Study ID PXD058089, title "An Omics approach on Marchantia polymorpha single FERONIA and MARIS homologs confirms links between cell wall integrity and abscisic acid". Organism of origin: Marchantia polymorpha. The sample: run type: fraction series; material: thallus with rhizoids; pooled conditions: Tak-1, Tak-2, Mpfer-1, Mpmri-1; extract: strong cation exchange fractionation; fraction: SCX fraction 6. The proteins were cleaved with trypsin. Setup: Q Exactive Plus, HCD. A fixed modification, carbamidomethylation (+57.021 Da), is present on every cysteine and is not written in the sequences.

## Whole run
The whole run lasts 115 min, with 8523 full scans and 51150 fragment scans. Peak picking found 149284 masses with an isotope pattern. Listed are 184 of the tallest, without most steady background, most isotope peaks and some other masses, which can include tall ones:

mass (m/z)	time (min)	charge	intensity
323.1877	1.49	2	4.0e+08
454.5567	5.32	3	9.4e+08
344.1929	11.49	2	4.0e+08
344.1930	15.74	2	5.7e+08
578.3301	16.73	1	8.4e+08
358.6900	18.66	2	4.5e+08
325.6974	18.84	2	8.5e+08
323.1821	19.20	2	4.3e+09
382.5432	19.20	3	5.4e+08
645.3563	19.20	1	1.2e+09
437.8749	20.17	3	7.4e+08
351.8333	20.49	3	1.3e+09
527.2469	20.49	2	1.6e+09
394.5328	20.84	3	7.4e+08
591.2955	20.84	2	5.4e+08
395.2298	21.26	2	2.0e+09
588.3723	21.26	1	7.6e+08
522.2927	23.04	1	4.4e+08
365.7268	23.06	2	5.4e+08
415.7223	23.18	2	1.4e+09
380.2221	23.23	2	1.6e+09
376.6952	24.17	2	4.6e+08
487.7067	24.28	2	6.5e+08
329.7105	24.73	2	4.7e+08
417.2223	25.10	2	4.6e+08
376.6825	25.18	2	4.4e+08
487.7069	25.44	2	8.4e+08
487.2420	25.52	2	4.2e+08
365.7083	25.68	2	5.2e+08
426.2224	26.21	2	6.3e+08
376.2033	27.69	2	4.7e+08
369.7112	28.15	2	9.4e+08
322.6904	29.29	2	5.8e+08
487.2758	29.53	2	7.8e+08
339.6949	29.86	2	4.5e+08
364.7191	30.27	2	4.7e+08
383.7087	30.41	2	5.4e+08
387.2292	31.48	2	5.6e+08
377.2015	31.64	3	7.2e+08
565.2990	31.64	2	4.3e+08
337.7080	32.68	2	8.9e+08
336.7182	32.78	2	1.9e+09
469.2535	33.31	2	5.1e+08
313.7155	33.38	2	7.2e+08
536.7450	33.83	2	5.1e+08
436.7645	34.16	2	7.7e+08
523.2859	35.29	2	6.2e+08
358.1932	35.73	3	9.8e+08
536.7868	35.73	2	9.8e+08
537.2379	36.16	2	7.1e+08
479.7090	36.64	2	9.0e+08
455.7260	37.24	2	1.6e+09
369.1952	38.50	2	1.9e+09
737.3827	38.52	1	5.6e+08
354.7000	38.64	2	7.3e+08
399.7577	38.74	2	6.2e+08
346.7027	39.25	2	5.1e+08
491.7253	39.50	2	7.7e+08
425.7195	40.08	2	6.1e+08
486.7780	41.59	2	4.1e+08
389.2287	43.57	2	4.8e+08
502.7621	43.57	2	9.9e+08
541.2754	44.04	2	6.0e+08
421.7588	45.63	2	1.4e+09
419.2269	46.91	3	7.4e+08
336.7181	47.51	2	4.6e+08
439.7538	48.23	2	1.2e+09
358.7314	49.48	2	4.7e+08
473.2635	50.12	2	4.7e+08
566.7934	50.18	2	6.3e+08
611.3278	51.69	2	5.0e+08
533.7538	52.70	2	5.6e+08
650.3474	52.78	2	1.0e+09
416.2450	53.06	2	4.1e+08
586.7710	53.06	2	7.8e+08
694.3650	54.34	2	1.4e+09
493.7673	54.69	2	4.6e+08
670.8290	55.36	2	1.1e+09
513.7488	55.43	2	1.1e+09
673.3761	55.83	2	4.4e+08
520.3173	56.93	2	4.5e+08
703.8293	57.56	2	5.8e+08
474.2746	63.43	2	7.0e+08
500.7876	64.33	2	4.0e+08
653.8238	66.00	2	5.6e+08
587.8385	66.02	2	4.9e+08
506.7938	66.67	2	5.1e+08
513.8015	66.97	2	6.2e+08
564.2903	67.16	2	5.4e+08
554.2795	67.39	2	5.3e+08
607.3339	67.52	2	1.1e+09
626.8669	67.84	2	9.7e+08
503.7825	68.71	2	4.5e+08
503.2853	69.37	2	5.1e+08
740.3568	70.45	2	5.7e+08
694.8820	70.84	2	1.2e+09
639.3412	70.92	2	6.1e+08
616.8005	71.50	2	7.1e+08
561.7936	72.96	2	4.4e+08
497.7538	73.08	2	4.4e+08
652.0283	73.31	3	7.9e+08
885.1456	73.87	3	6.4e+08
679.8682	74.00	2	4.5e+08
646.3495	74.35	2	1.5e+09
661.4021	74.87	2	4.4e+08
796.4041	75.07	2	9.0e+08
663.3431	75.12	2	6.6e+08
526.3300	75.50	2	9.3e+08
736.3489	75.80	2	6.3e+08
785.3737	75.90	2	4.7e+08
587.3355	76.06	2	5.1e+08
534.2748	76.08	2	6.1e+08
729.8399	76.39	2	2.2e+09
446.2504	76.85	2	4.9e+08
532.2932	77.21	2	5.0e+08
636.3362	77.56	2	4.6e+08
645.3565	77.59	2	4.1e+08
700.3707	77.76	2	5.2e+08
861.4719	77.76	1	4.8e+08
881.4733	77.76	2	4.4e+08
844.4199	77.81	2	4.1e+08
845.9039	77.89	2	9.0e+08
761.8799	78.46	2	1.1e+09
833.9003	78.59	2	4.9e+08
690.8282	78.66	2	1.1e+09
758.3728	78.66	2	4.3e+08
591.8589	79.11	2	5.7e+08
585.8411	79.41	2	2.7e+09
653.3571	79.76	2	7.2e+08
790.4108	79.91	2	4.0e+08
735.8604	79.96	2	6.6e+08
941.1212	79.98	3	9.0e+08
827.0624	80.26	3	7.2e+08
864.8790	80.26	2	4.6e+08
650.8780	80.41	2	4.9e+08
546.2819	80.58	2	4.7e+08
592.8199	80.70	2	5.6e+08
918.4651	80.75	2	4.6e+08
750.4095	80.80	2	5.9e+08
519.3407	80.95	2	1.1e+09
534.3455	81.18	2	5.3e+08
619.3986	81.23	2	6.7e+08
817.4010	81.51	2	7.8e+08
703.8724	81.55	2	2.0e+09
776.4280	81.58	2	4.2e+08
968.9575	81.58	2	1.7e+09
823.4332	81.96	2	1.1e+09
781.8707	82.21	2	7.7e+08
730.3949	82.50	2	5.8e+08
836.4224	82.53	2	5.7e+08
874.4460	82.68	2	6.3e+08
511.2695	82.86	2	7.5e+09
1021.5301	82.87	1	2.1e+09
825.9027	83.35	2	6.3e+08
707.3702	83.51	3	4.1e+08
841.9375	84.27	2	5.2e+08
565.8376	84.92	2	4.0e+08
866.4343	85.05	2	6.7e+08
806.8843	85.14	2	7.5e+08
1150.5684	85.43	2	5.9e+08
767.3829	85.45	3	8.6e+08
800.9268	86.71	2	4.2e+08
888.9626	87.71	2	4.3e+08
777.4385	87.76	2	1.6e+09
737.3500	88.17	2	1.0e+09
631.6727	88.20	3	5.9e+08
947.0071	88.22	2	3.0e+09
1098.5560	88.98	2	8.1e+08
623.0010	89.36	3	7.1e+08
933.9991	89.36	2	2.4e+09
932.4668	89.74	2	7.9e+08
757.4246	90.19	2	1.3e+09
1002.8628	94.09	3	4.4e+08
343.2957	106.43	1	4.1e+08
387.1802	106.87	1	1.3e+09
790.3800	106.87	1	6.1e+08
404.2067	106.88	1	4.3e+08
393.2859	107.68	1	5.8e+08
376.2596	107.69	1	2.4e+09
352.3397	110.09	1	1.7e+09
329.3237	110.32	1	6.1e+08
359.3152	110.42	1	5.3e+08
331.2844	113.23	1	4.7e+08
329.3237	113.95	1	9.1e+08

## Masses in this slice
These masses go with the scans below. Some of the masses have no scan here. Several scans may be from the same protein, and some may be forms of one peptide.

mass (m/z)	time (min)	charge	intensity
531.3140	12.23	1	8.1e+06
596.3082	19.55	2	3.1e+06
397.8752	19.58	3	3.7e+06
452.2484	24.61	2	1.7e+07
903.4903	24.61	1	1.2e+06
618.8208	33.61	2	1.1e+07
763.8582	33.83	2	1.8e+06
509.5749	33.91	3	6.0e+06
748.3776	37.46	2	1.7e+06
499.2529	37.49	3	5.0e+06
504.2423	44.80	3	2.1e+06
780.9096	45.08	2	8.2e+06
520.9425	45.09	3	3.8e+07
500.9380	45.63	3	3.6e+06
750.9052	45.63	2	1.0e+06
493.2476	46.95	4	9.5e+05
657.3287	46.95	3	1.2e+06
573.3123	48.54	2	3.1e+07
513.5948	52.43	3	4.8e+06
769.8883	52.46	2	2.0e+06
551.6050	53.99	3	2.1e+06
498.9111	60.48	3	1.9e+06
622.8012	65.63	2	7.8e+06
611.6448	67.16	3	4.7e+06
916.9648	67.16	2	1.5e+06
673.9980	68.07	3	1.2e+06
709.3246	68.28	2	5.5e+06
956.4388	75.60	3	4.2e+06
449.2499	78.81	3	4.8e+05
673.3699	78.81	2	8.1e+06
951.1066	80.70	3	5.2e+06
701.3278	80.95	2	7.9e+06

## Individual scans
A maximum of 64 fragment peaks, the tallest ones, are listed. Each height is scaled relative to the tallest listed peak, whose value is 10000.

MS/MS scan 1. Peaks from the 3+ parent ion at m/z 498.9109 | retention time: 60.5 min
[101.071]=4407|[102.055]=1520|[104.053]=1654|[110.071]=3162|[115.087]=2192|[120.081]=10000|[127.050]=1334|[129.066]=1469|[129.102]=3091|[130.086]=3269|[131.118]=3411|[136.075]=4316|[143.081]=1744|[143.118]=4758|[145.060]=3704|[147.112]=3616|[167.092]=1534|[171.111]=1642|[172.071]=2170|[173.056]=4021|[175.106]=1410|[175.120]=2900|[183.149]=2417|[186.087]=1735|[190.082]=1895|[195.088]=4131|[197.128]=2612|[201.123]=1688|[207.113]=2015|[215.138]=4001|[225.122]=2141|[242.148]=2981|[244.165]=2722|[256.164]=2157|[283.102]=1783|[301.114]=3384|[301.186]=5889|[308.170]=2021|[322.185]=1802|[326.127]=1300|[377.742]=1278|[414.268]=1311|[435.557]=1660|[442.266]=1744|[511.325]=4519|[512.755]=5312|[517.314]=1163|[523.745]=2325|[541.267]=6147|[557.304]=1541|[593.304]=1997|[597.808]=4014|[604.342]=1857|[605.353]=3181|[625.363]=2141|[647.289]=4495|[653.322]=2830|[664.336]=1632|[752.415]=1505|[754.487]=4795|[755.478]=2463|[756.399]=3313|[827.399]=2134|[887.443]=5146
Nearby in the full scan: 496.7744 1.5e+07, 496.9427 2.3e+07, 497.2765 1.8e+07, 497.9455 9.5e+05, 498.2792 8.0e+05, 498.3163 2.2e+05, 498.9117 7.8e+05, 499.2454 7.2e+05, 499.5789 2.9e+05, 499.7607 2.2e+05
Peptide matches:
* DGQIGHMMNPIGPK (99%)
Assignments:
101.071  immonium Q
104.053  immonium M
110.071  immonium H
129.102  y1-18
130.086  y1-17
145.060  a2
147.112  y1
173.056  b2
244.165  y2
256.164  y5(2+)
283.102  b3-18
301.114  b3
301.186  y3
308.170  IGH internal
326.127  GHM internal
414.268  y4
511.325  y5
512.755  y9(2+)
541.267  y10(2+)
597.808  y11(2+)
625.363  y6
653.322  y12-17(2+)
756.399  y7
887.443  y8

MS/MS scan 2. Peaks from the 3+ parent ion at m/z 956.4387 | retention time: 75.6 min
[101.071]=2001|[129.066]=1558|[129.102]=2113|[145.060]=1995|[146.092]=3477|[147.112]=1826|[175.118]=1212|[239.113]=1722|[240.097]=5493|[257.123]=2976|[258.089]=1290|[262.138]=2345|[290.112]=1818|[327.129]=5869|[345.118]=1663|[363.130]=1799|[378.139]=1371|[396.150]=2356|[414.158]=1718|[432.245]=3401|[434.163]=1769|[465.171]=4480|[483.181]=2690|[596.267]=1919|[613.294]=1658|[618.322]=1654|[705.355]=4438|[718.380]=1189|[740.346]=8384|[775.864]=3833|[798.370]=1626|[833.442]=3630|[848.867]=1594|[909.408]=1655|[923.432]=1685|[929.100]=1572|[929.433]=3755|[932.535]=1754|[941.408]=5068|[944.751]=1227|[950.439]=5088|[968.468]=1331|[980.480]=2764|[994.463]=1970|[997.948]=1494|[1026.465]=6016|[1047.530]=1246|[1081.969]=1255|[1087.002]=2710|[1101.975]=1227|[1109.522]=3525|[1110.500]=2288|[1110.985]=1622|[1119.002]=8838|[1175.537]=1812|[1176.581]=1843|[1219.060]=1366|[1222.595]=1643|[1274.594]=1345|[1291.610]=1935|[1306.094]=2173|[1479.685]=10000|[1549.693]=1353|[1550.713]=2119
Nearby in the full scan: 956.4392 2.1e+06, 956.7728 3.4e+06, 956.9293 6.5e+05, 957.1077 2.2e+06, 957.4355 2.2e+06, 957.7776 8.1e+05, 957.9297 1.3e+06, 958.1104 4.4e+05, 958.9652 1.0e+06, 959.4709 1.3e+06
Peptide matches:
* QQSSSIGQGLGQM(ox)EEDEDVKSWGLDK (99%)
Assignments:
101.071  a1
129.102  y1-18
147.112  y1
239.113  b2-18
240.097  b2-17
257.123  b2
262.138  y2
327.129  b3-17
414.158  b4-17
432.245  y4
613.294  b6-18
618.322  y5
705.355  y6
798.370  b8-18
833.442  y7
848.867  y14(2+)
909.408  y16-64(2+)
941.408  y16(2+)
950.439  precursor-18(3+)
968.468  b10-18
994.463  y18-64(2+)
997.948  y17(2+)
1026.465  y18(2+)
1047.530  y9
1081.969  b20(2+)
1087.002  y20-64(2+)
1110.500  y20-17(2+)
1119.002  y20(2+)
1175.537  y21(2+)
1176.581  y10
1219.060  y22(2+)
1274.594  y11-17
1291.610  y11
1306.094  y24(2+)
1549.693  y13

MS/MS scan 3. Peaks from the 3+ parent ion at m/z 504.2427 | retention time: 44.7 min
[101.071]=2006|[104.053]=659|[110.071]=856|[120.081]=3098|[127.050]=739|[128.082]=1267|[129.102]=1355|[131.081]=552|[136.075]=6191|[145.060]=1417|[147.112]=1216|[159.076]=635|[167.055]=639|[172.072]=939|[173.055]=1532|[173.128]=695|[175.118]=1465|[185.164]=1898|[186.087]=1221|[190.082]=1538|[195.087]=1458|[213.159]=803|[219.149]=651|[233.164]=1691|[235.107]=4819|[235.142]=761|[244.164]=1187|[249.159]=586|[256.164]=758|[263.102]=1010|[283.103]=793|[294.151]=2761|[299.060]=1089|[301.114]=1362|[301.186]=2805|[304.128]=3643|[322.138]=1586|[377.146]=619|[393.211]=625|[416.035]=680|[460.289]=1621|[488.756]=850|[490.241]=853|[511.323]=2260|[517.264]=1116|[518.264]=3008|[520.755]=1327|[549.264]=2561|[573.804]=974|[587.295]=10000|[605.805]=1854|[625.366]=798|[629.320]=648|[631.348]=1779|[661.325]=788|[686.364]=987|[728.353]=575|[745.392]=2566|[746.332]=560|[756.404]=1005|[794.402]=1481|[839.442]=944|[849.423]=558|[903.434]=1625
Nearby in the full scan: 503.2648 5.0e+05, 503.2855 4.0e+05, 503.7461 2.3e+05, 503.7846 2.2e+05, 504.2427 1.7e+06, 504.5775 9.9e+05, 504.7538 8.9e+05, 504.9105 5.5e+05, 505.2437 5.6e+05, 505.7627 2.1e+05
Against scan 1, the neutral mass is about 16.00 Da heavier. The peaks in common include that scan's b3, y1, y2, y3, y5, y5(2+), y6 and y7. Moved by the same mass, divided by the ion's charge: scan 1's y8 to 903.434, y9(2+) to 520.755, y10(2+) to 549.264, y11(2+) to 605.805.
Peptide matches:
* DGQIGHM(ox)MNPIGPK (90%)
* DGQIGHMM(ox)NPIGPK (5%)
These differ only in where the modification sits.
Assignments, assuming the first:
101.071  immonium Q
104.053  immonium M
110.071  immonium H
129.102  y1-18
145.060  a2
147.112  y1
173.055  b2
244.164  y2
256.164  y5(2+)
283.103  b3-18
301.114  b3
301.186  y3
488.756  y9-64(2+)
511.323  y5
517.264  y10-64(2+)
520.755  y9(2+)
549.264  y10(2+)
573.804  y11-64(2+)
605.805  y11(2+)
625.366  y6
661.325  y12-17(2+)
756.404  y7
839.442  y8-64
903.434  y8

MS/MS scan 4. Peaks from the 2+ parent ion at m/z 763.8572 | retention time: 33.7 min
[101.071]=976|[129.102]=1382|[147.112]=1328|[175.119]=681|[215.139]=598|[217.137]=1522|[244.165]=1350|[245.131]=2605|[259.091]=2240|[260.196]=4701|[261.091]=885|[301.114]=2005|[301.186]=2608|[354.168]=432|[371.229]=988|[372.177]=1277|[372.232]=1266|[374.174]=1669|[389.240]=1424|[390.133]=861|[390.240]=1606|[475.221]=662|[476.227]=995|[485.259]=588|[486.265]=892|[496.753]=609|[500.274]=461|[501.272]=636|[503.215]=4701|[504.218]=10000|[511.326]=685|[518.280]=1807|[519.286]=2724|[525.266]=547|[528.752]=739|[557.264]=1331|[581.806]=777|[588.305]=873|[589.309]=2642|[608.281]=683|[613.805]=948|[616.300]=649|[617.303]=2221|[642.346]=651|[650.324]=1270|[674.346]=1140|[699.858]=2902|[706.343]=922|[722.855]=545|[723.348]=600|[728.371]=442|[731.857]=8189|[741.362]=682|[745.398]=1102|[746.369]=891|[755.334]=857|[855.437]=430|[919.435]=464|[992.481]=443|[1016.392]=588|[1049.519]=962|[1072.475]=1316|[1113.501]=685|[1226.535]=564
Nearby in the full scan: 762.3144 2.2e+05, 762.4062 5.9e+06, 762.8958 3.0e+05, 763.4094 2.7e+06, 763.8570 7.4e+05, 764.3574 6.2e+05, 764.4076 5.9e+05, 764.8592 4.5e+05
Against scan 3, the neutral mass is about 15.99 Da heavier. Shared peaks include that scan's b3, y1, y2, y3 and y5. Shifted by that mass, divided by the ion's charge: that scan's y8 to 919.435, y9(2+) to 528.752, y10(2+) to 557.264, y11(2+) to 613.805.
Peptide matches:
* DGQIGHM(ox)M(ox)NPIGPK (99%)
Assignments:
101.071  immonium Q
129.102  y1-18
147.112  y1
244.165  y2
301.114  b3
301.186  y3
496.753  y9-64(2+)
511.326  y5
525.266  y10-64(2+)
528.752  y9(2+)
557.264  y10(2+)
581.806  y11-64(2+)
608.281  b6
613.805  y11(2+)
674.346  y13-64(2+)
706.343  y13(2+)
731.857  precursor-64(2+)
755.334  precursor-17(2+)
855.437  y8-64
919.435  y8
1016.392  b9
1049.519  y10-64
1226.535  b11

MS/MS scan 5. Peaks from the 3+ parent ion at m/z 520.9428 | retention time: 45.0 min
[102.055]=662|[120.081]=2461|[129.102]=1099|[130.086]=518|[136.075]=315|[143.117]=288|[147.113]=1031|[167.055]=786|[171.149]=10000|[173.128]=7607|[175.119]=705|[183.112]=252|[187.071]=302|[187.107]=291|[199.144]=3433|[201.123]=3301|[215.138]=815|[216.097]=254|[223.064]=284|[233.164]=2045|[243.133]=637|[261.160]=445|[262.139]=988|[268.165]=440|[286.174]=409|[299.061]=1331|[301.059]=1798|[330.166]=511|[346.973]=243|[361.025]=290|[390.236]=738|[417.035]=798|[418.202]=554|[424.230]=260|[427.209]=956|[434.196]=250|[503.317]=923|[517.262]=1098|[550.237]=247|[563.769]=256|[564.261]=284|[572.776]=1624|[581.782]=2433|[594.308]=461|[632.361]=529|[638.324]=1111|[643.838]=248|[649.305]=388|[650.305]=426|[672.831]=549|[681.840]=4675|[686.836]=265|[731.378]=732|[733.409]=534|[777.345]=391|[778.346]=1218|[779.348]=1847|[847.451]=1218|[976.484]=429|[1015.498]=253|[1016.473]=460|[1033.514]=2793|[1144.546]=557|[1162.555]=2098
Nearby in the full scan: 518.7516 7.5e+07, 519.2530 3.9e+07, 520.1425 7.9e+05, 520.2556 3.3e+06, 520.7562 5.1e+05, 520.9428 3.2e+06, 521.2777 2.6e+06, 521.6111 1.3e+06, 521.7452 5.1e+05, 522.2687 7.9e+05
Peptide matches:
* VVSLEGENTELKDK (99%)
Assignments:
102.055  immonium E
129.102  y1-18
130.086  y1-17
147.113  y1
171.149  a2
173.128  SL-28 internal
183.112  SL-18 internal
187.071  EG internal
187.107  y3-17(2+)
199.144  b2
201.123  SL internal
215.138  LE-28 internal
216.097  NT internal
243.133  LE internal
262.139  y2
268.165  b3-18
286.174  b3
330.166  SLE internal
390.236  y3
424.230  y7(2+)
503.317  y4
517.262  y9(2+)
572.776  y10-18(2+)
581.782  y10(2+)
632.361  y5
638.324  y11(2+)
672.831  y12-18(2+)
681.840  y12(2+)
731.378  y13(2+)
733.409  y6
847.451  y7
976.484  y8
1015.498  y9-18
1033.514  y9
1144.546  y10-18
1162.555  y10

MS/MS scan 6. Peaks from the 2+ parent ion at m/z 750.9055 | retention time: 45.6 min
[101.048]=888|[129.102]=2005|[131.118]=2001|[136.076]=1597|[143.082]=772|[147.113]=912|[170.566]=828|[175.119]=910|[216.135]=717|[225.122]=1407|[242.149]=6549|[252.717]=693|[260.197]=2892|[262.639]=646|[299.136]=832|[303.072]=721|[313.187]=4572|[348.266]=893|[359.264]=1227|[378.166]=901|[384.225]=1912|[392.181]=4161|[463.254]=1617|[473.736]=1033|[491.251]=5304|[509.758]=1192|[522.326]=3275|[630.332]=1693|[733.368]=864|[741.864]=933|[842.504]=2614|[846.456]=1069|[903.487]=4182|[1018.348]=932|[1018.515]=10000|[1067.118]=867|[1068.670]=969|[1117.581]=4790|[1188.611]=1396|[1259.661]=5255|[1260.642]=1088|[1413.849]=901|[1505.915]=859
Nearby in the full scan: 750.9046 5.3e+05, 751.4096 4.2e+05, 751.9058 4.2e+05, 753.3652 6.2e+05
Peptide matches:
* LQAAVN(deam)GTAELEKR (99%)
Assignments:
143.082  AA internal
175.119  y1
225.122  b2-17
242.149  b2
313.187  b3
384.225  b4
509.758  y9(2+)
630.332  y12(2+)
903.487  y8
1018.515  y9
1117.581  y10
1188.611  y11
1259.661  y12

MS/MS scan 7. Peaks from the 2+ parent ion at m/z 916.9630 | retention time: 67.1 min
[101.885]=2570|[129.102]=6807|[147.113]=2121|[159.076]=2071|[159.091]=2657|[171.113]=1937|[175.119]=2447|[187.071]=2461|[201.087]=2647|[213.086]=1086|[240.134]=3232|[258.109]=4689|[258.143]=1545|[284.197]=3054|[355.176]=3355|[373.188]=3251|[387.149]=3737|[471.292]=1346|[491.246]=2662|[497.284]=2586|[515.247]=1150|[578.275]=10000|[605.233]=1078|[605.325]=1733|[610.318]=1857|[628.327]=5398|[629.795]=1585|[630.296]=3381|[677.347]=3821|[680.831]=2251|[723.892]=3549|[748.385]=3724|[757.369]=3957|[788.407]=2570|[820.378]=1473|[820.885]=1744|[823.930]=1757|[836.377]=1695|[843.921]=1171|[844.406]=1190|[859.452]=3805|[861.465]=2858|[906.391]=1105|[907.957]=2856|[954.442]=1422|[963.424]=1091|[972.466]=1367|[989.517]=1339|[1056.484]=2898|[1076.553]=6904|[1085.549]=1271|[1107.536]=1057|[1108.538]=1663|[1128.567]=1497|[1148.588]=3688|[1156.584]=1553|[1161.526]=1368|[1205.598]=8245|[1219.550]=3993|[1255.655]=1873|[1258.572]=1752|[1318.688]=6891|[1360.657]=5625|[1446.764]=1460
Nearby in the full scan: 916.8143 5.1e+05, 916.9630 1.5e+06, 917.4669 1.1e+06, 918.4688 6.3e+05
Peptide matches:
* DAAEKLESQLAVSSQEK (99%)
Assignments:
129.102  y1-18
147.113  y1
159.076  a2
171.113  AV internal
187.071  b2
201.087  AE internal
258.109  b3
258.143  y2-18
284.197  LAV internal
387.149  b4
491.246  y4
515.247  b5
578.275  y5
610.318  b6-18
628.327  b6
677.347  y6
723.892  y13(2+)
748.385  y7
757.369  b7
788.407  y14(2+)
823.930  y15(2+)
843.921  b16(2+)
844.406  b8
859.452  y16(2+)
861.465  y8
907.957  precursor-18(2+)
954.442  b9-18
972.466  b9
989.517  y9
1076.553  y10
1085.549  b10
1156.584  b11
1205.598  y11
1255.655  b12
1318.688  y12
1446.764  y13

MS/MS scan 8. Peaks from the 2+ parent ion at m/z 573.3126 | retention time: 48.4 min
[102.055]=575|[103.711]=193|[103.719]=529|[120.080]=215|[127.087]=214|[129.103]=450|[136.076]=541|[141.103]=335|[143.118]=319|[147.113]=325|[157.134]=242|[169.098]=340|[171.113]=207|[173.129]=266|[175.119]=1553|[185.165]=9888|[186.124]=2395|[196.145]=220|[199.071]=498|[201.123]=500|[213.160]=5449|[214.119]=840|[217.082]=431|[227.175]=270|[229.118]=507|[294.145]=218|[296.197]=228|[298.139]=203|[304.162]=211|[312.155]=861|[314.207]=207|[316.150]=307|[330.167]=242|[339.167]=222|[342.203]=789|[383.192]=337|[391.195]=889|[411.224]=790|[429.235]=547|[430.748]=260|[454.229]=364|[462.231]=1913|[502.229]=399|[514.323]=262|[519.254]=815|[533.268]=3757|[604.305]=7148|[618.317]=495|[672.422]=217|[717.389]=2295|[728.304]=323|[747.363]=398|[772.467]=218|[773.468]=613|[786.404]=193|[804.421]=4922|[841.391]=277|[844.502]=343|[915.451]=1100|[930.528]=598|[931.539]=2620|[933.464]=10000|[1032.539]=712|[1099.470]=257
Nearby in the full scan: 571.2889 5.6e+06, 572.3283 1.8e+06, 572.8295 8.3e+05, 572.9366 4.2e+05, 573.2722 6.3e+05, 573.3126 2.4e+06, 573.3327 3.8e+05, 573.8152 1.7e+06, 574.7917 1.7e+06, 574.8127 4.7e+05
Peptide matches:
* LVESLAAASER (99%)
Assignments:
102.055  immonium E
173.129  SL-28 internal
175.119  y1
185.165  a2
199.071  ES-18 internal
201.123  SL internal
213.160  b2
214.119  AAA internal
217.082  ES internal
229.118  VE internal
294.145  y6-17(2+)
298.139  VES-18 internal
304.162  y2
312.155  ESL-18 internal
314.207  a3
316.150  VES internal
330.167  ESL internal
342.203  b3
391.195  y3
411.224  b4-18
429.235  b4
462.231  y4
533.268  y5
604.305  y6
717.389  y7
786.404  y8-18
804.421  y8
915.451  y9-18
933.464  y9
1032.539  y10
Likely also present: KPEEDELEEVSQER (3+), giving y4 519.254, y5 618.317, y6 747.363, b7 841.391

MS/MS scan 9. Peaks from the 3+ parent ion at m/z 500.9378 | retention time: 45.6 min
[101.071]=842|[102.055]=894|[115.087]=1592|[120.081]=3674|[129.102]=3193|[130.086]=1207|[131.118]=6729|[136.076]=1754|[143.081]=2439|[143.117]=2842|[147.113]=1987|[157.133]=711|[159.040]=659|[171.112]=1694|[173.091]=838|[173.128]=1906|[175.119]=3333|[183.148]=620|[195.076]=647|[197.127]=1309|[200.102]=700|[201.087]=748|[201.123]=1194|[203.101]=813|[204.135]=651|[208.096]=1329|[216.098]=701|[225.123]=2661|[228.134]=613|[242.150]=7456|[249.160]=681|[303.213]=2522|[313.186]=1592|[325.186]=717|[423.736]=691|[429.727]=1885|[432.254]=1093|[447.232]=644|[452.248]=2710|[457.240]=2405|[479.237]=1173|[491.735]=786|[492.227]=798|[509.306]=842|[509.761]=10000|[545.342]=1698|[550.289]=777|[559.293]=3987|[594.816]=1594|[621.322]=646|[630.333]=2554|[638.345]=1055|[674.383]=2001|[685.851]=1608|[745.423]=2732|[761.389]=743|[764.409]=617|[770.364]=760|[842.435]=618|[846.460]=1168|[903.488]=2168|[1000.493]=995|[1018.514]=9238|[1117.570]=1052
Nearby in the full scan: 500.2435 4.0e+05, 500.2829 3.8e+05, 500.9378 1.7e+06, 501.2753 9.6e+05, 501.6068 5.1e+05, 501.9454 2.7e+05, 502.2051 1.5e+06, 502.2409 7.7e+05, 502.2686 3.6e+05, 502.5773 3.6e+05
Same neutral mass as scan 6, in a different charge state and at about the same time. Shared peaks include scan 6's b2, b3, y1, y8, y9, y9(2+), y10 and y12(2+).
Peptide matches:
* LQAAVN(deam)GTAELEKR (99%)
Assignments:
101.071  immonium Q
102.055  immonium E
115.087  AA-28 internal
143.081  AA internal
143.117  AV-28 internal
171.112  AV internal
173.091  TA internal
175.119  y1
200.102  QA internal
201.087  AE internal
225.123  b2-17
242.150  b2
303.213  y2
313.186  b3
423.736  y7(2+)
432.254  y3
452.248  y8(2+)
509.761  y9(2+)
545.342  y4
550.289  y10-18(2+)
559.293  y10(2+)
594.816  y11(2+)
621.322  y12-18(2+)
630.333  y12(2+)
674.383  y5
685.851  y13-17(2+)
745.423  y6
846.460  y7
903.488  y8
1000.493  y9-18
1018.514  y9
1117.570  y10

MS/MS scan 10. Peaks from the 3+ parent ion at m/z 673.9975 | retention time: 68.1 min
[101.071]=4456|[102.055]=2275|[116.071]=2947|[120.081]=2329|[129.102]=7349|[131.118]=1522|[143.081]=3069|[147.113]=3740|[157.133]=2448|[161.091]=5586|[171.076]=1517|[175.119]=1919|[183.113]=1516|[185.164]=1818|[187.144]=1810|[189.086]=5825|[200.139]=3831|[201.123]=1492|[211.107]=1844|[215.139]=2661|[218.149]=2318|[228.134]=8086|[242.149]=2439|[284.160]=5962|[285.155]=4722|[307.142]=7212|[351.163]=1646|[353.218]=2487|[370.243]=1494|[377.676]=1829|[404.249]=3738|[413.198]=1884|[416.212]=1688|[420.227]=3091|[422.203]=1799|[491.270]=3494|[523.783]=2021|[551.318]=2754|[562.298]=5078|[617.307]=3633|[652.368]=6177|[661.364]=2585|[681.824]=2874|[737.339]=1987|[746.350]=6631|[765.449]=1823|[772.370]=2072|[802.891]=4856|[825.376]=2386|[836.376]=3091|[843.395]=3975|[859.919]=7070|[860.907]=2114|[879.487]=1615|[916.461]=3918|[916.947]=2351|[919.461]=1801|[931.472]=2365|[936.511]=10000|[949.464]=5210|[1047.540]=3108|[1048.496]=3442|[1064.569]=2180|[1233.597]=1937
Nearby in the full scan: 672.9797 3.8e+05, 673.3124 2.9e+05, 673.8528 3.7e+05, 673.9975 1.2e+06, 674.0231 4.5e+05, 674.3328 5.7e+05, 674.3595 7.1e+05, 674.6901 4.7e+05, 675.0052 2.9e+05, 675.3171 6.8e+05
Peptide matches:
* STLNIEEGKEEEVAALCK (90%)
Assignments:
102.055  immonium E
129.102  y1-18
147.113  y1
161.091  a2
171.076  b2-18
189.086  b2
242.149  VAA internal
284.160  b3-18
307.142  y2
416.212  b4
420.227  y3
491.270  y4
562.298  y5
617.307  y11(2+)
661.364  y6
681.824  y12(2+)
737.339  y13-18(2+)
746.350  y13(2+)
802.891  y14(2+)
859.919  y15(2+)
916.461  y16(2+)
919.461  y8
1048.496  y9
1233.597  y11

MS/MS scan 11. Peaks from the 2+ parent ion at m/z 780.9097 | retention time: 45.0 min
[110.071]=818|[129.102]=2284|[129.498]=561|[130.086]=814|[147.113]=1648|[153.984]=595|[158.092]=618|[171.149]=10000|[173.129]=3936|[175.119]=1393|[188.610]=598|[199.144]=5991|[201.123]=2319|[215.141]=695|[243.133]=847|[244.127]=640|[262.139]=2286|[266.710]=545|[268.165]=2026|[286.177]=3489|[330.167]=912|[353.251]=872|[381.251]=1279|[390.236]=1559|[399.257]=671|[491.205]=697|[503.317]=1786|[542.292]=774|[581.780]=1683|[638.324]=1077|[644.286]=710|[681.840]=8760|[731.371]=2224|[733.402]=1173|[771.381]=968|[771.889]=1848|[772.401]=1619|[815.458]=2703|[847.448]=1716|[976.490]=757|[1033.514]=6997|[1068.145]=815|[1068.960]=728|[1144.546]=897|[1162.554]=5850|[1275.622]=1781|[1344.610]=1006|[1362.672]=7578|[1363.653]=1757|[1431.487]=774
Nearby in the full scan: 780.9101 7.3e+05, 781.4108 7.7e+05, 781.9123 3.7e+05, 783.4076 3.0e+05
The same neutral mass as scan 5, in a different charge state and at about the same time. The peaks in common include scan 5's y7, y8, y9, y10, y10(2+), y11(2+), y12(2+) and y13(2+).
Peptide matches:
* VVSLEGENTELKDK (99%)
Assignments:
129.102  y1-18
130.086  y1-17
147.113  y1
171.149  a2
173.129  SL-28 internal
199.144  b2
201.123  SL internal
215.141  LE-28 internal
243.133  LE internal
244.127  y2-18
262.139  y2
268.165  b3-18
286.177  b3
330.167  SLE internal
381.251  b4-18
390.236  y3
399.257  b4
503.317  y4
581.780  y10(2+)
638.324  y11(2+)
681.840  y12(2+)
731.371  y13(2+)
733.402  y6
772.401  precursor-17(2+)
847.448  y7
976.490  y8
1033.514  y9
1144.546  y10-18
1162.554  y10
1362.672  y12

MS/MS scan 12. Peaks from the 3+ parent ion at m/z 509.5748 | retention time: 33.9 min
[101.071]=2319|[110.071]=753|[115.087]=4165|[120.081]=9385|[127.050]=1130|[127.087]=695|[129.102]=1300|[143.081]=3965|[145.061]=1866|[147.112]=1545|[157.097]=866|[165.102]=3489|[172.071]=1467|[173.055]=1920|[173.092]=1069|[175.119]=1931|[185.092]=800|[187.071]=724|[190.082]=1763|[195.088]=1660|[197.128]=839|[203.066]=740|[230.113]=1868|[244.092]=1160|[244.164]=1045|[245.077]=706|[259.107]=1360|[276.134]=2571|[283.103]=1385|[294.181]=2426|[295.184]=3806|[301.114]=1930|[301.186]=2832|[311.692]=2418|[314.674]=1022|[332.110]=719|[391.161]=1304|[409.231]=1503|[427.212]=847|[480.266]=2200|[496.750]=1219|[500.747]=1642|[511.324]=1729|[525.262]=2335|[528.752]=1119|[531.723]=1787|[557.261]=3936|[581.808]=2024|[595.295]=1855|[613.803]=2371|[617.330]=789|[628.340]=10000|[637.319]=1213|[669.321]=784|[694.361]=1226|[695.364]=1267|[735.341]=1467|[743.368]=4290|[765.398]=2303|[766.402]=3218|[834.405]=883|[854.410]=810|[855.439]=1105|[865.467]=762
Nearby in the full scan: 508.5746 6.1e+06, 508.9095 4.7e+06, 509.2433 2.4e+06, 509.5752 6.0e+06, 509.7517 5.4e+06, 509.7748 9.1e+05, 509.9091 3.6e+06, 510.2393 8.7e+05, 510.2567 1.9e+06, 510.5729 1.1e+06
The same neutral mass as scan 4, at another charge and at about the same time. Shared peaks include scan 4's b3, y1, y2, y3, y5, y9(2+), y10(2+) and y11(2+).
Peptide matches:
* DGQIGHM(ox)M(ox)NPIGPK (99%)
Assignments:
101.071  immonium Q
110.071  immonium H
129.102  y1-18
145.061  a2
147.112  y1
173.055  b2
244.164  y2
283.103  b3-18
301.114  b3
301.186  y3
496.750  y9-64(2+)
511.324  y5
525.262  y10-64(2+)
528.752  y9(2+)
557.261  y10(2+)
581.808  y11-64(2+)
613.803  y11(2+)
669.321  y12-17(2+)
855.439  y8-64

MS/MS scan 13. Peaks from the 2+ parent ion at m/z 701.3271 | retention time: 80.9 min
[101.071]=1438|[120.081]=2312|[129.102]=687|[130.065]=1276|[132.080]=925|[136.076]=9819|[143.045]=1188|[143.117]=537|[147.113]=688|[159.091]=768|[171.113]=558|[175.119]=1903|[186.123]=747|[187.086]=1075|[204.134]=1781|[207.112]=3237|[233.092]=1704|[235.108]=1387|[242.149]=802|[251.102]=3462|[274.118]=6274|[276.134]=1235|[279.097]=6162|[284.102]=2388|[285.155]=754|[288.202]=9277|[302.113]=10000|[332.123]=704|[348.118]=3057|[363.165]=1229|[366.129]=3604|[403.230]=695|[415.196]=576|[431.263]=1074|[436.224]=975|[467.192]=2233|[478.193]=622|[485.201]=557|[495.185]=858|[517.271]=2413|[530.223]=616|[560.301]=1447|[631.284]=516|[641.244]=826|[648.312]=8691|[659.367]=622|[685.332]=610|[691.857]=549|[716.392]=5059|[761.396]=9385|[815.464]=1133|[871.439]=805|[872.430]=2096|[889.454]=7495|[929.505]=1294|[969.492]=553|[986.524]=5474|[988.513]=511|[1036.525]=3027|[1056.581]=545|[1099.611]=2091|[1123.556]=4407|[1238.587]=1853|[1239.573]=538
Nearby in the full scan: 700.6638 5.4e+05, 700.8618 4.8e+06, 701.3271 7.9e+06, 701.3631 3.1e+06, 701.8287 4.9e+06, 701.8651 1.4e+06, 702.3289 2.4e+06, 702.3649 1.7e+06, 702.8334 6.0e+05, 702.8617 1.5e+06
Peptide matches:
* YDSFQIMNDIR (99%)
Assignments:
101.071  immonium Q
120.081  immonium F
136.076  immonium Y
175.119  y1
207.112  SF-28 internal
235.108  SF internal
242.149  QI internal
251.102  a2
276.134  FQ internal
279.097  b2
288.202  y2
348.118  b3-18
363.165  SFQ internal
366.129  b3
403.230  y3
436.224  y7-18(2+)
478.193  DSFQ internal
495.185  b4-18
517.271  y4
631.284  y5-17
648.312  y5
761.396  y6
871.439  y7-18
872.430  y7-17
889.454  y7
1036.525  y8
1123.556  y9
1238.587  y10

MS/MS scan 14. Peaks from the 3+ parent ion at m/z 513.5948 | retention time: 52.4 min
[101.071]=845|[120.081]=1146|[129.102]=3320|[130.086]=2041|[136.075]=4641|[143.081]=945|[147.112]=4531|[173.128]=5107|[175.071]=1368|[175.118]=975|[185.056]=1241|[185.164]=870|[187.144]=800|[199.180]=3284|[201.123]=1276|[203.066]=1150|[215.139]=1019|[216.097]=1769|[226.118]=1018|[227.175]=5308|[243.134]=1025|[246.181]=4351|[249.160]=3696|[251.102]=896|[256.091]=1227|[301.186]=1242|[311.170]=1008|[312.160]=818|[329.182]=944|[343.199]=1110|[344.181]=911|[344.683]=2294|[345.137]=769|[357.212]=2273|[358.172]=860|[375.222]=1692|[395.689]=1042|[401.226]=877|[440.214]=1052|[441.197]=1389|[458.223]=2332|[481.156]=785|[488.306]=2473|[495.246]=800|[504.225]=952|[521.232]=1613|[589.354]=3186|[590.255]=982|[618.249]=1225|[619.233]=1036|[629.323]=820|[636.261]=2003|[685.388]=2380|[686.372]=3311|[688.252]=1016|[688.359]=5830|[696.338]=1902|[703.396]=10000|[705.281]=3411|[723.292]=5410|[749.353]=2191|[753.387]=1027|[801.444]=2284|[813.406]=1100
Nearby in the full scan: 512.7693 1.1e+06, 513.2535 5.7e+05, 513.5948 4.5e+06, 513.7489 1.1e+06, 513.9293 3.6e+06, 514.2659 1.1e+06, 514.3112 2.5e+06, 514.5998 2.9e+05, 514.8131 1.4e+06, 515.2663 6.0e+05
Peptide matches:
* NKDYDSINTLEVK (99%)
Assignments:
129.102  y1-18
130.086  y1-17
136.075  immonium Y
147.112  y1
173.128  SI-28 internal
175.071  DS-28 internal
185.056  DS-18 internal
187.144  TL-28 internal
201.123  SI internal
203.066  DS internal
215.139  TL internal
216.097  NT internal
226.118  b2-17
243.134  LE internal
246.181  y2
311.170  INT-18 internal
329.182  INT internal
343.199  y6-18(2+)
344.181  TLE internal
357.212  y3-18
358.172  b3
375.222  y3
458.223  NTLE internal
481.156  DYDS internal
488.306  y4
521.232  b4
589.354  y5
618.249  b5-18
619.233  b5-17
636.261  b5
685.388  y6-18
686.372  y6-17
703.396  y6
705.281  b6-18
723.292  b6

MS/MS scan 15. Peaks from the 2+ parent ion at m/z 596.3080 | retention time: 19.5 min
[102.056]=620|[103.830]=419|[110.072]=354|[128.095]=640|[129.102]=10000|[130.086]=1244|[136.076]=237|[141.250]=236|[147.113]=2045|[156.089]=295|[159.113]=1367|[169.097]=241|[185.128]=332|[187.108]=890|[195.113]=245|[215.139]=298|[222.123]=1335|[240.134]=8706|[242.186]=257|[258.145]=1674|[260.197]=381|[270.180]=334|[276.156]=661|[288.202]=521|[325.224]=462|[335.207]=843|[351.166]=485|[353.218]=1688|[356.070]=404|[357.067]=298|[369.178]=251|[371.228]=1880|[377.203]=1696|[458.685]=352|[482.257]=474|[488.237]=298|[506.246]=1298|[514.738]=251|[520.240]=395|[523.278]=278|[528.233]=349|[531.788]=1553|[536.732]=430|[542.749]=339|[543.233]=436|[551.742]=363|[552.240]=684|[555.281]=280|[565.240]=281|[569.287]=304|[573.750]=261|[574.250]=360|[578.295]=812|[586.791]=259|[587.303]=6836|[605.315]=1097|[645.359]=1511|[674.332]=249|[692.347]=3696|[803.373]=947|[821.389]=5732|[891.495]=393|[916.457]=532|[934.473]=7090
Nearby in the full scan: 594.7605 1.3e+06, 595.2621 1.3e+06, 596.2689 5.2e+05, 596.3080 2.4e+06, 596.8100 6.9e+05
Peptide matches:
* EKIESVETEK (99%)
Assignments:
102.056  a1
129.102  y1-18
130.086  y1-17
147.113  y1
159.113  SV-28 internal
169.097  SV-18 internal
187.108  SV internal
240.134  b2-18
242.186  KI internal
258.145  b2
276.156  y2
353.218  b3-18
371.228  b3
377.203  y3
482.257  b4-18
488.237  y4-18
506.246  y4
514.738  b9-17(2+)
523.278  y9-17(2+)
531.788  y9(2+)
587.303  b5
605.315  y5
674.332  y6-18
692.347  y6
803.373  y7-18
821.389  y7
916.457  b8
934.473  y8

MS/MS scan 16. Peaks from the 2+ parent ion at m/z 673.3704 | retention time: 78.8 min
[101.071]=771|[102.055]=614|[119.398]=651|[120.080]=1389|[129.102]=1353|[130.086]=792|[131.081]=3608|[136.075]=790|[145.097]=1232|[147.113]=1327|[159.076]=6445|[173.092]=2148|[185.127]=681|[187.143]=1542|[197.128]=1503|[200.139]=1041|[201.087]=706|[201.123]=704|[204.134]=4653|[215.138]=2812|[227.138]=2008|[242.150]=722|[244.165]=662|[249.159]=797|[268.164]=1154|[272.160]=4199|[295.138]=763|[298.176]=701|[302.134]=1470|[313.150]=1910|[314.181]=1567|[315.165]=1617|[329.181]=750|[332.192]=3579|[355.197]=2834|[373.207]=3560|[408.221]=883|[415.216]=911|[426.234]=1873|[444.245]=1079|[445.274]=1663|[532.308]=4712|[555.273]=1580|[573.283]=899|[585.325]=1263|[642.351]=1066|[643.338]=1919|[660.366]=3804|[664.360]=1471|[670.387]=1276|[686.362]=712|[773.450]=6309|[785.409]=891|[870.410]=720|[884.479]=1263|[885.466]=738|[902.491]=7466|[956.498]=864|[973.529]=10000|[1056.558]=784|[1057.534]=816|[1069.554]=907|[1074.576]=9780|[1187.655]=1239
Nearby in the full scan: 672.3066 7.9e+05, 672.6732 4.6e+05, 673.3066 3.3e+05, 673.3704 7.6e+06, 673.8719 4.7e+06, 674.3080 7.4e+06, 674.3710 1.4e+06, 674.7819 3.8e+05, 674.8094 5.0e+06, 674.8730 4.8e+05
Peptide matches:
* SALTAELQSLQGK (99%)
Assignments:
101.071  immonium Q
102.055  immonium E
129.102  y1-18
130.086  y1-17
131.081  a2
145.097  TA-28 internal
147.113  y1
159.076  b2
173.092  TA internal
185.127  AL internal
187.143  LT-28 internal
197.128  LT-18 internal
201.087  AE internal
201.123  SL internal
204.134  y2
215.138  LT internal
242.150  LQ internal
244.165  a3
272.160  b3
302.134  TAE internal
314.181  y3-18
315.165  y3-17
329.181  LQS internal
332.192  y3
355.197  b4-18
373.207  b4
415.216  LTAE internal
426.234  b5-18
444.245  b5
445.274  y4
532.308  y5
555.273  b6-18
573.283  b6
585.325  y11-18(2+)
642.351  y6-18
643.338  y6-17
660.366  y6
664.360  precursor-18(2+)
773.450  y7
884.479  y8-18
885.466  y8-17
902.491  y8
956.498  y9-17
973.529  y9
1056.558  y10-18
1074.576  y10
1187.655  y11

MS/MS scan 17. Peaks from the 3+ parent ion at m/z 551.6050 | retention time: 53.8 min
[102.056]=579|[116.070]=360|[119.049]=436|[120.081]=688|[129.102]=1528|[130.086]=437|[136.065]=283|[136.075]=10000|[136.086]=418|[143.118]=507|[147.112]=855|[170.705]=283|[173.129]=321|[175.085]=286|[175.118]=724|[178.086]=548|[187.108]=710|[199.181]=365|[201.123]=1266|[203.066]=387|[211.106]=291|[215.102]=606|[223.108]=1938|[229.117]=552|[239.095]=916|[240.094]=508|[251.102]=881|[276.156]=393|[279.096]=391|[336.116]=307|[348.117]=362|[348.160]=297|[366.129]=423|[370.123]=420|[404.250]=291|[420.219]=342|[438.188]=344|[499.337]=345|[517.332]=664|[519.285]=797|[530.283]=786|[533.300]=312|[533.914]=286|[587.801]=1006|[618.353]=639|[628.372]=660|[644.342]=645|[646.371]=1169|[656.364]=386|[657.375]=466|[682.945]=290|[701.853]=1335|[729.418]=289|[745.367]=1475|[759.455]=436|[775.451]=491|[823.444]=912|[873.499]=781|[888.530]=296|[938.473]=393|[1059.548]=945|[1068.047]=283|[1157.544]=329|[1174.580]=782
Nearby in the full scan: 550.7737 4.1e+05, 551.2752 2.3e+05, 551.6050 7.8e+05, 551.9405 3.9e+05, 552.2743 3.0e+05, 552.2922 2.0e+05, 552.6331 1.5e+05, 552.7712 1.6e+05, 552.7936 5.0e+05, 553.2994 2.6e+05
Peptide matches:
* YSDLDGENIELKEK (99%)
Assignments:
102.056  immonium E
129.102  y1-18
130.086  y1-17
136.075  immonium Y
147.112  y1
201.123  DL-28 internal
203.066  SD internal
223.108  a2
229.117  DL internal
251.102  b2
276.156  y2
348.117  b3-18
366.129  b3
404.250  y3
517.332  y4
530.283  y9(2+)
587.801  y10(2+)
628.372  y5-18
644.342  y11(2+)
646.371  y5
701.853  y12(2+)
745.367  y13(2+)
759.455  y6
873.499  y7
1059.548  y9
1174.580  y10

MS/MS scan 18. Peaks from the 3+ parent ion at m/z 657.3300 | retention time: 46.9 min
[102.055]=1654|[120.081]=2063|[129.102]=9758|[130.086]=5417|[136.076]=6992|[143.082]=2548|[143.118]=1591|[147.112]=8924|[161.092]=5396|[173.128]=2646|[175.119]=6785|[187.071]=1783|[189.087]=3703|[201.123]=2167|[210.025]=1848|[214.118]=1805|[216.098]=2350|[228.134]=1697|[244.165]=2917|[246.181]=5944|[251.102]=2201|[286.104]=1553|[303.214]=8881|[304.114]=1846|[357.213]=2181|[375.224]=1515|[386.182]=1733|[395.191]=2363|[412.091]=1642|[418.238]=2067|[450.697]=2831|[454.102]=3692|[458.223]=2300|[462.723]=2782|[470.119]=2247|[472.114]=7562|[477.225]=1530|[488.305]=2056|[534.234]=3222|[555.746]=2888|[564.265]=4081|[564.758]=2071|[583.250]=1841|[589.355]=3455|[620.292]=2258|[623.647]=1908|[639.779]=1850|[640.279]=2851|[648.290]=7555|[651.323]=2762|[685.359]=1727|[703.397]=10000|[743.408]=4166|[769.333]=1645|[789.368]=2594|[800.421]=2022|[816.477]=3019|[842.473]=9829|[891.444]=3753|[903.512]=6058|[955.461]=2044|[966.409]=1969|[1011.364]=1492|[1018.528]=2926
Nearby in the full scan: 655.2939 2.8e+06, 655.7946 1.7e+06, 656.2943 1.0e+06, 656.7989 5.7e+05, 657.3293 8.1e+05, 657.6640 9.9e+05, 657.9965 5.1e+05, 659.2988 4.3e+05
Against scan 14, the neutral mass is about 431.21 Da heavier. Shared peaks include scan 14's y1, y2, y3, y4, y5 and y6. Shifted by that mass: scan 14's b3 to 789.368 (b7 here).
Peptide matches:
* TSDKNKDYDSINTLEVK (99%)
Assignments:
102.055  immonium E
129.102  y1-18
130.086  y1-17
136.076  immonium Y
147.112  y1
161.092  a2
189.087  b2
246.181  y2
286.104  b3-18
304.114  b3
357.213  y3-18
375.224  y3
386.182  b7-18(2+)
395.191  b7(2+)
458.223  NTLE internal
488.305  y4
534.234  b9(2+)
589.355  y5
623.647  y16(3+)
651.323  precursor-18(3+)
703.397  y6
789.368  b7
816.477  y7
891.444  y15(2+)
903.512  y8
1018.528  y9

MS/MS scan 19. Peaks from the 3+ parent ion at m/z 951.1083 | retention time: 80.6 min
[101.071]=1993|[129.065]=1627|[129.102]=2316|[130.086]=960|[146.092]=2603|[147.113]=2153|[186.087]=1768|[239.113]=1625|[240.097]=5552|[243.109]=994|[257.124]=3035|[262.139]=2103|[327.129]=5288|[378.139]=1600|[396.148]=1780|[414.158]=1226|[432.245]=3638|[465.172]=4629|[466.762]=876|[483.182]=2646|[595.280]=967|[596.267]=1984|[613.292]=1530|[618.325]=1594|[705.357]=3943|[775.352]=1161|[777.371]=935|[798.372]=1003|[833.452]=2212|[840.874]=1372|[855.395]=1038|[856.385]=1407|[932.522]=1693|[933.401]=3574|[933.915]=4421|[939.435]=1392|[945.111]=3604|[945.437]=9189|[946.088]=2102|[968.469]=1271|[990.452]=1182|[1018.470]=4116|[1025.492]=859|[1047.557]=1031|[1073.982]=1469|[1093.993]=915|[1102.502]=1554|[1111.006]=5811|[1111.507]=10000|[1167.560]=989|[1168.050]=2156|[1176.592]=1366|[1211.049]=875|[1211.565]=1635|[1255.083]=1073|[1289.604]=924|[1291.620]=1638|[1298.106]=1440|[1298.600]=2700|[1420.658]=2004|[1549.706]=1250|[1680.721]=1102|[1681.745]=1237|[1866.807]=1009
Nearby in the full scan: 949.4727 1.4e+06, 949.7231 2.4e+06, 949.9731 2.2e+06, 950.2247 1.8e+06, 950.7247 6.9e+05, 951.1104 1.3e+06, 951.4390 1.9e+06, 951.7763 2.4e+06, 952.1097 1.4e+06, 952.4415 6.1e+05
Relative to scan 2, this peptide measures about 15.99 Da lighter. Recurring here: that scan's y2, y4, y5, y6, y7, y10, y11 and y13. Moved by the same mass, divided by the ion's charge: that scan's b20(2+) to 1073.982, y14(2+) to 840.874, y18(2+) to 1018.470, y20(2+) to 1111.006, y21(2+) to 1167.560.
Peptide matches:
* QQSSSIGQGLGQMEEDEDVKSWGLDK (99%)
Assignments:
101.071  a1
129.102  y1-18
130.086  y1-17
147.113  y1
186.087  GQ internal
239.113  b2-18
240.097  b2-17
243.109  GQG internal
257.124  b2
262.139  y2
327.129  b3-17
414.158  b4-17
432.245  y4
466.762  y8(2+)
613.292  b6-18
618.325  y5
705.357  y6
775.352  y13(2+)
798.372  b8-18
833.452  y7
840.874  y14(2+)
855.395  b9-18
856.385  b9-17
932.522  y8
945.111  precursor-18(3+)
945.437  precursor-17(3+)
968.469  b10-18
1018.470  y18(2+)
1025.492  b11-18
1047.557  y9
1073.982  b20(2+)
1102.502  y20-17(2+)
1111.006  y20(2+)
1111.507  y20(2+) M+1
1167.560  y21(2+)
1176.592  y10
1291.620  y11
1298.106  y24(2+)
1298.600  y24(2+) M+1
1420.658  y12
1549.706  y13

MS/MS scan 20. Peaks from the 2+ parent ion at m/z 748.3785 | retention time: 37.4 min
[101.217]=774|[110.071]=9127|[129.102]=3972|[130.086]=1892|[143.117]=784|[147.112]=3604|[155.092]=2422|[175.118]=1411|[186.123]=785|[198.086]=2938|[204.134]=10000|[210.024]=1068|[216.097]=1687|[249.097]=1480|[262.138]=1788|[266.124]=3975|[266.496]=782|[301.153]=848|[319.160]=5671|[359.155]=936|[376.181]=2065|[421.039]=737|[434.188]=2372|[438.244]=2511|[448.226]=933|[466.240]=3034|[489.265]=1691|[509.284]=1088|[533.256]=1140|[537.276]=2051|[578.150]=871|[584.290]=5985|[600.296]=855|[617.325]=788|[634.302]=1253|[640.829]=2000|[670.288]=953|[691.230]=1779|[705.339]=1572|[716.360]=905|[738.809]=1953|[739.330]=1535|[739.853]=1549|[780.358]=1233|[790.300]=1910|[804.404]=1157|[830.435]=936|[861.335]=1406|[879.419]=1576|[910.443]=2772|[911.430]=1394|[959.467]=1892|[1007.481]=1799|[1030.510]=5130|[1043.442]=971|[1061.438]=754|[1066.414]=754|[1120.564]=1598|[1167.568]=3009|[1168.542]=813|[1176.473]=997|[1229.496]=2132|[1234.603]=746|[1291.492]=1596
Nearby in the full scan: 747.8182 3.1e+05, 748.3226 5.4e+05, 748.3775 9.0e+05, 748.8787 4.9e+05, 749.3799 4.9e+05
Peptide matches:
* GSALHAENVQLNDK (99%)
Assignments:
110.071  immonium H
129.102  y1-18
130.086  y1-17
147.112  y1
198.086  b3-18
216.097  b3
262.138  y2
359.155  y3-17
376.181  y3
438.244  a5
448.226  b5-18
466.240  b5
489.265  y4
509.284  a6
537.276  b6
584.290  y10(2+)
600.296  y5-17
617.325  y5
640.829  y11(2+)
739.853  precursor-17(2+)
780.358  b8
830.435  y7
879.419  b9
959.467  y8
1007.481  b10
1030.510  y9
1120.564  b11
1167.568  y10
1234.603  b12

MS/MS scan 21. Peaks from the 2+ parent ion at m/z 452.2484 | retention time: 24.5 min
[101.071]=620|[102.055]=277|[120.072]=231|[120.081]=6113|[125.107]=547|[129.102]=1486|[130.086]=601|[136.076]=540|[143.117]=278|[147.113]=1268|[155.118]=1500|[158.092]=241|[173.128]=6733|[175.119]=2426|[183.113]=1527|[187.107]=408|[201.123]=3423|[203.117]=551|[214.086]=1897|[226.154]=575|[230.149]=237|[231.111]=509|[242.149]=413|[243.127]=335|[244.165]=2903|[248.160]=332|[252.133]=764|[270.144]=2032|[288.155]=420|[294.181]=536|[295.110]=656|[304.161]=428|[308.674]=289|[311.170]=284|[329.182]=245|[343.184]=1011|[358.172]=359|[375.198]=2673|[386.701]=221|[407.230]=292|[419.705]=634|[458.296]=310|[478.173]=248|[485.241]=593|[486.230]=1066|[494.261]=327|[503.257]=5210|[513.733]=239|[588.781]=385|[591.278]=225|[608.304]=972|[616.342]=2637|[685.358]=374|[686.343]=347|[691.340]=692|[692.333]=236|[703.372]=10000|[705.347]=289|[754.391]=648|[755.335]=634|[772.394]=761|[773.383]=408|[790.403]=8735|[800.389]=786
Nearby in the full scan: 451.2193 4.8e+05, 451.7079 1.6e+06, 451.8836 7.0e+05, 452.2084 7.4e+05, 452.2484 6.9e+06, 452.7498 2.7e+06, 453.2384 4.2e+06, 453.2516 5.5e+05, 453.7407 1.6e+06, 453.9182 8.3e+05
Peptide matches:
* LSSLQAER (99%)
Assignments:
101.071  immonium Q
102.055  immonium E
158.092  y1-17
173.128  a2
175.119  y1
183.113  b2-18
201.123  b2
242.149  LQ internal
243.127  y4-18(2+)
252.133  y4(2+)
270.144  b3-18
288.155  b3
304.161  y2
308.674  y5(2+)
311.170  SLQ-18 internal
329.182  SLQ internal
343.184  y6-18(2+)
358.172  y3-17
375.198  y3
386.701  y7-18(2+)
485.241  y4-18
486.230  y4-17
503.257  y4
616.342  y5
685.358  y6-18
686.343  y6-17
703.372  y6
772.394  y7-18
773.383  y7-17
790.403  y7

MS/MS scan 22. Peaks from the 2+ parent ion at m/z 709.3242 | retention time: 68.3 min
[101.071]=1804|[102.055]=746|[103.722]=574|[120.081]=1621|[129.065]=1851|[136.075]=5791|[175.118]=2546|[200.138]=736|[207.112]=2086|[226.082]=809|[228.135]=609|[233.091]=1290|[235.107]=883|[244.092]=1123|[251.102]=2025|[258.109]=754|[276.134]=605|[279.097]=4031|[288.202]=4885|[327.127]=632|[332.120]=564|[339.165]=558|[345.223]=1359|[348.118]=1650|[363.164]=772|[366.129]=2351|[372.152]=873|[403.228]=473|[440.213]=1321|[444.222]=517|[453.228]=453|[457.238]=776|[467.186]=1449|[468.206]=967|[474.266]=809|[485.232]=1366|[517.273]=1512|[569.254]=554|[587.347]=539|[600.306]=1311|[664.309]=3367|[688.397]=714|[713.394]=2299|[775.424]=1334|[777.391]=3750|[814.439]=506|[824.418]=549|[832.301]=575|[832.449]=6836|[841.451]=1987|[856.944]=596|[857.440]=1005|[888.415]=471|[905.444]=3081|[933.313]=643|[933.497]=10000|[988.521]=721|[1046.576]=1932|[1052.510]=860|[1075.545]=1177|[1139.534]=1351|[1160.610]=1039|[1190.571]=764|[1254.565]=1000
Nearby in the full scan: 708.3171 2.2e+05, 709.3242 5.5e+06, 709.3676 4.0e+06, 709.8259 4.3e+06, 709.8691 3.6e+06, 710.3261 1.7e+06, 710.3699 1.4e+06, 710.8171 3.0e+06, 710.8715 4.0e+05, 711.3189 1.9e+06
Relative to scan 13, this peptide measures about 15.99 Da heavier. Shared peaks include scan 13's b2, b3, y1, y2, y3 and y4. Moved by the same mass: scan 13's y5 to 664.309, y6 to 777.391, y7 to 905.444, y8 to 1052.510, y10 to 1254.565.
Peptide matches:
* YDSFQIM(ox)NDIR (99%)
Assignments:
101.071  immonium Q
120.081  immonium F
136.075  immonium Y
175.118  y1
207.112  SF-28 internal
235.107  SF internal
251.102  a2
276.134  FQ internal
279.097  b2
288.202  y2
348.118  b3-18
363.164  SFQ internal
366.129  b3
403.228  y3
444.222  y7-18(2+)
453.228  y7(2+)
517.273  y4
600.306  y5-64
664.309  y5
713.394  y6-64
777.391  y6
841.451  y7-64
888.415  y7-17
905.444  y7
988.521  y8-64
1052.510  y8
1075.545  y9-64
1190.571  y10-64
1254.565  y10
Likely also present: GAENLTGSTLEGLR (2+), giving b2 129.065, b3 258.109, y3 345.223, b4 372.152, y4 474.266, b5 485.232, y5 587.347, y6 688.397, y7 775.424, y8 832.449, y9 933.497, y10 1046.576

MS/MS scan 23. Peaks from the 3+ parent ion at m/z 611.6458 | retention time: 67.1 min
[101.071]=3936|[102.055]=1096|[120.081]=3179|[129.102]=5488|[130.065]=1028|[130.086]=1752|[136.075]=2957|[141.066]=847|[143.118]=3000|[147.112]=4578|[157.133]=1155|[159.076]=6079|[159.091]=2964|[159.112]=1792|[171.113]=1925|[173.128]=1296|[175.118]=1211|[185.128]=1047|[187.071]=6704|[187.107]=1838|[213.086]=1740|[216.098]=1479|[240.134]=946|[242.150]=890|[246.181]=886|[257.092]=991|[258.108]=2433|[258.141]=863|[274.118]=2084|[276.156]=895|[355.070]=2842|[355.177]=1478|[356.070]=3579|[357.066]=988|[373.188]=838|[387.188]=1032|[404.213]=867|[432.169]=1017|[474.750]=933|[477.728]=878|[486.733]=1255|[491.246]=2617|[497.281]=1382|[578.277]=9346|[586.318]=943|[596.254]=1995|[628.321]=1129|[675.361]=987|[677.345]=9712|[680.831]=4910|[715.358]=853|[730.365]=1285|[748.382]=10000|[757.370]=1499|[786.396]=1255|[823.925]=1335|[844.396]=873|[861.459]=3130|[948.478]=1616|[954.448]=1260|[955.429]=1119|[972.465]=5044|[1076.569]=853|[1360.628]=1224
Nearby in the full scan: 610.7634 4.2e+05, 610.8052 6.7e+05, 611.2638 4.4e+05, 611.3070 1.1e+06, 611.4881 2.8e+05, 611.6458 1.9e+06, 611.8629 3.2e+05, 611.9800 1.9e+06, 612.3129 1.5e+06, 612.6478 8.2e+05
Same neutral mass as scan 7, in a different charge state and at about the same time. The peaks in common include scan 7's y1, y4, y5, y6, y7, y8, y10 and y15(2+).
Peptide matches:
* DAAEKLESQLAVSSQEK (99%)
Assignments:
101.071  immonium Q
102.055  immonium E
129.102  y1-18
130.086  y1-17
143.118  AV-28 internal
147.112  y1
157.133  LA-28 internal
159.076  a2
159.112  VS-28 internal
171.113  AV internal
185.128  LA internal
187.071  b2
187.107  VS internal
216.098  SQ internal
242.150  QL internal
258.108  b3
258.141  y2-18
276.156  y2
387.188  y3-17
404.213  y3
432.169  SSQE internal
477.728  b9-18(2+)
486.733  b9(2+)
491.246  y4
578.277  y5
628.321  b6
677.345  y6
715.358  b14(2+)
730.365  y7-18
748.382  y7
757.370  b7
823.925  y15(2+)
844.396  b8
861.459  y8
954.448  b9-18
955.429  b9-17
972.465  b9
1076.569  y10

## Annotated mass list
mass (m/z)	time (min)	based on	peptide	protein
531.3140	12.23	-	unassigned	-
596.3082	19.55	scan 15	EKIESVETEK	C2 domain-containing protein (A0A176WS12)
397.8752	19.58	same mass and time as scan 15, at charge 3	EKIESVETEK	C2 domain-containing protein (A0A176WS12)
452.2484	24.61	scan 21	LSSLQAER	C2 domain-containing protein (A0A176WS12)
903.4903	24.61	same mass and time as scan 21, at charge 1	LSSLQAER	C2 domain-containing protein (A0A176WS12)
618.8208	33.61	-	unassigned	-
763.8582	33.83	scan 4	DGQIGHM(ox)M(ox)NPIGPK	ABM domain-containing protein (A0A176W995)
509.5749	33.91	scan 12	DGQIGHM(ox)M(ox)NPIGPK	ABM domain-containing protein (A0A176W995)
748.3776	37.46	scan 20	GSALHAENVQLNDK	C2 domain-containing protein (A0A176WS12)
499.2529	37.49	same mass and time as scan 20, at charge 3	GSALHAENVQLNDK	C2 domain-containing protein (A0A176WS12)
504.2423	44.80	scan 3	DGQIGHM(ox)MNPIGPK (site uncertain)	ABM domain-containing protein (A0A176W995)
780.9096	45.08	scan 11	VVSLEGENTELKDK	C2 domain-containing protein (A0A176WS12)
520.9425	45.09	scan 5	VVSLEGENTELKDK	C2 domain-containing protein (A0A176WS12)
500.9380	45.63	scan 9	LQAAVN(deam)GTAELEKR	C2 domain-containing protein (A0A176WS12)
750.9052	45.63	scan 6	LQAAVN(deam)GTAELEKR	C2 domain-containing protein (A0A176WS12)
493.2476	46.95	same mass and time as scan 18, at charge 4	TSDKNKDYDSINTLEVK	C2 domain-containing protein (A0A176WS12)
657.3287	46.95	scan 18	TSDKNKDYDSINTLEVK	C2 domain-containing protein (A0A176WS12)
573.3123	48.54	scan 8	LVESLAAASER	C2 domain-containing protein (A0A176WS12)
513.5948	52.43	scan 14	NKDYDSINTLEVK	C2 domain-containing protein (A0A176WS12)
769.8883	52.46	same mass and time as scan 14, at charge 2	NKDYDSINTLEVK	C2 domain-containing protein (A0A176WS12)
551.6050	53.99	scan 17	YSDLDGENIELKEK	C2 domain-containing protein (A0A176WS12)
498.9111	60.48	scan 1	DGQIGHMMNPIGPK	ABM domain-containing protein (A0A176W995)
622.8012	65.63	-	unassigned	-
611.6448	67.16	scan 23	DAAEKLESQLAVSSQEK	C2 domain-containing protein (A0A176WS12)
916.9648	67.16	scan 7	DAAEKLESQLAVSSQEK	C2 domain-containing protein (A0A176WS12)
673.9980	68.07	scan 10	STLNIEEGKEEEVAALCK	ABM domain-containing protein (A0A176W995)
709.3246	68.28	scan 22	YDSFQIM(ox)NDIR	ABM domain-containing protein (A0A176W995)
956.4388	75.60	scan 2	QQSSSIGQGLGQM(ox)EEDEDVKSWGLDK	ABM domain-containing protein (A0A176W995)
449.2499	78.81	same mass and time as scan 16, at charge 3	SALTAELQSLQGK	C2 domain-containing protein (A0A176WS12)
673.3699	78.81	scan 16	SALTAELQSLQGK	C2 domain-containing protein (A0A176WS12)
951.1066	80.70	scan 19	QQSSSIGQGLGQMEEDEDVKSWGLDK	ABM domain-containing protein (A0A176W995)
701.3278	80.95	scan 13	YDSFQIMNDIR	ABM domain-containing protein (A0A176W995)

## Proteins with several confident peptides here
- Scans 1, 2, 3, 4, 10, 12, 13, 19 and 22: 4 peptides of ABM domain-containing protein (AXG93_4003s1210, A0A176W995). These scans cover residues 100-117, 155-165, 194-207 and 223-248 of its 276 residues.
- Scans 5, 6, 7, 8, 9, 11, 14, 15, 16, 17, 18, 20, 21 and 23: 11 peptides of C2 domain-containing protein (AXG93_879s1070, A0A176WS12). These scans cover residues 105-121, 329-345, 352-365, 570-582, 632-653, 695-708, 758-779 and 789-799 of its 1505 residues.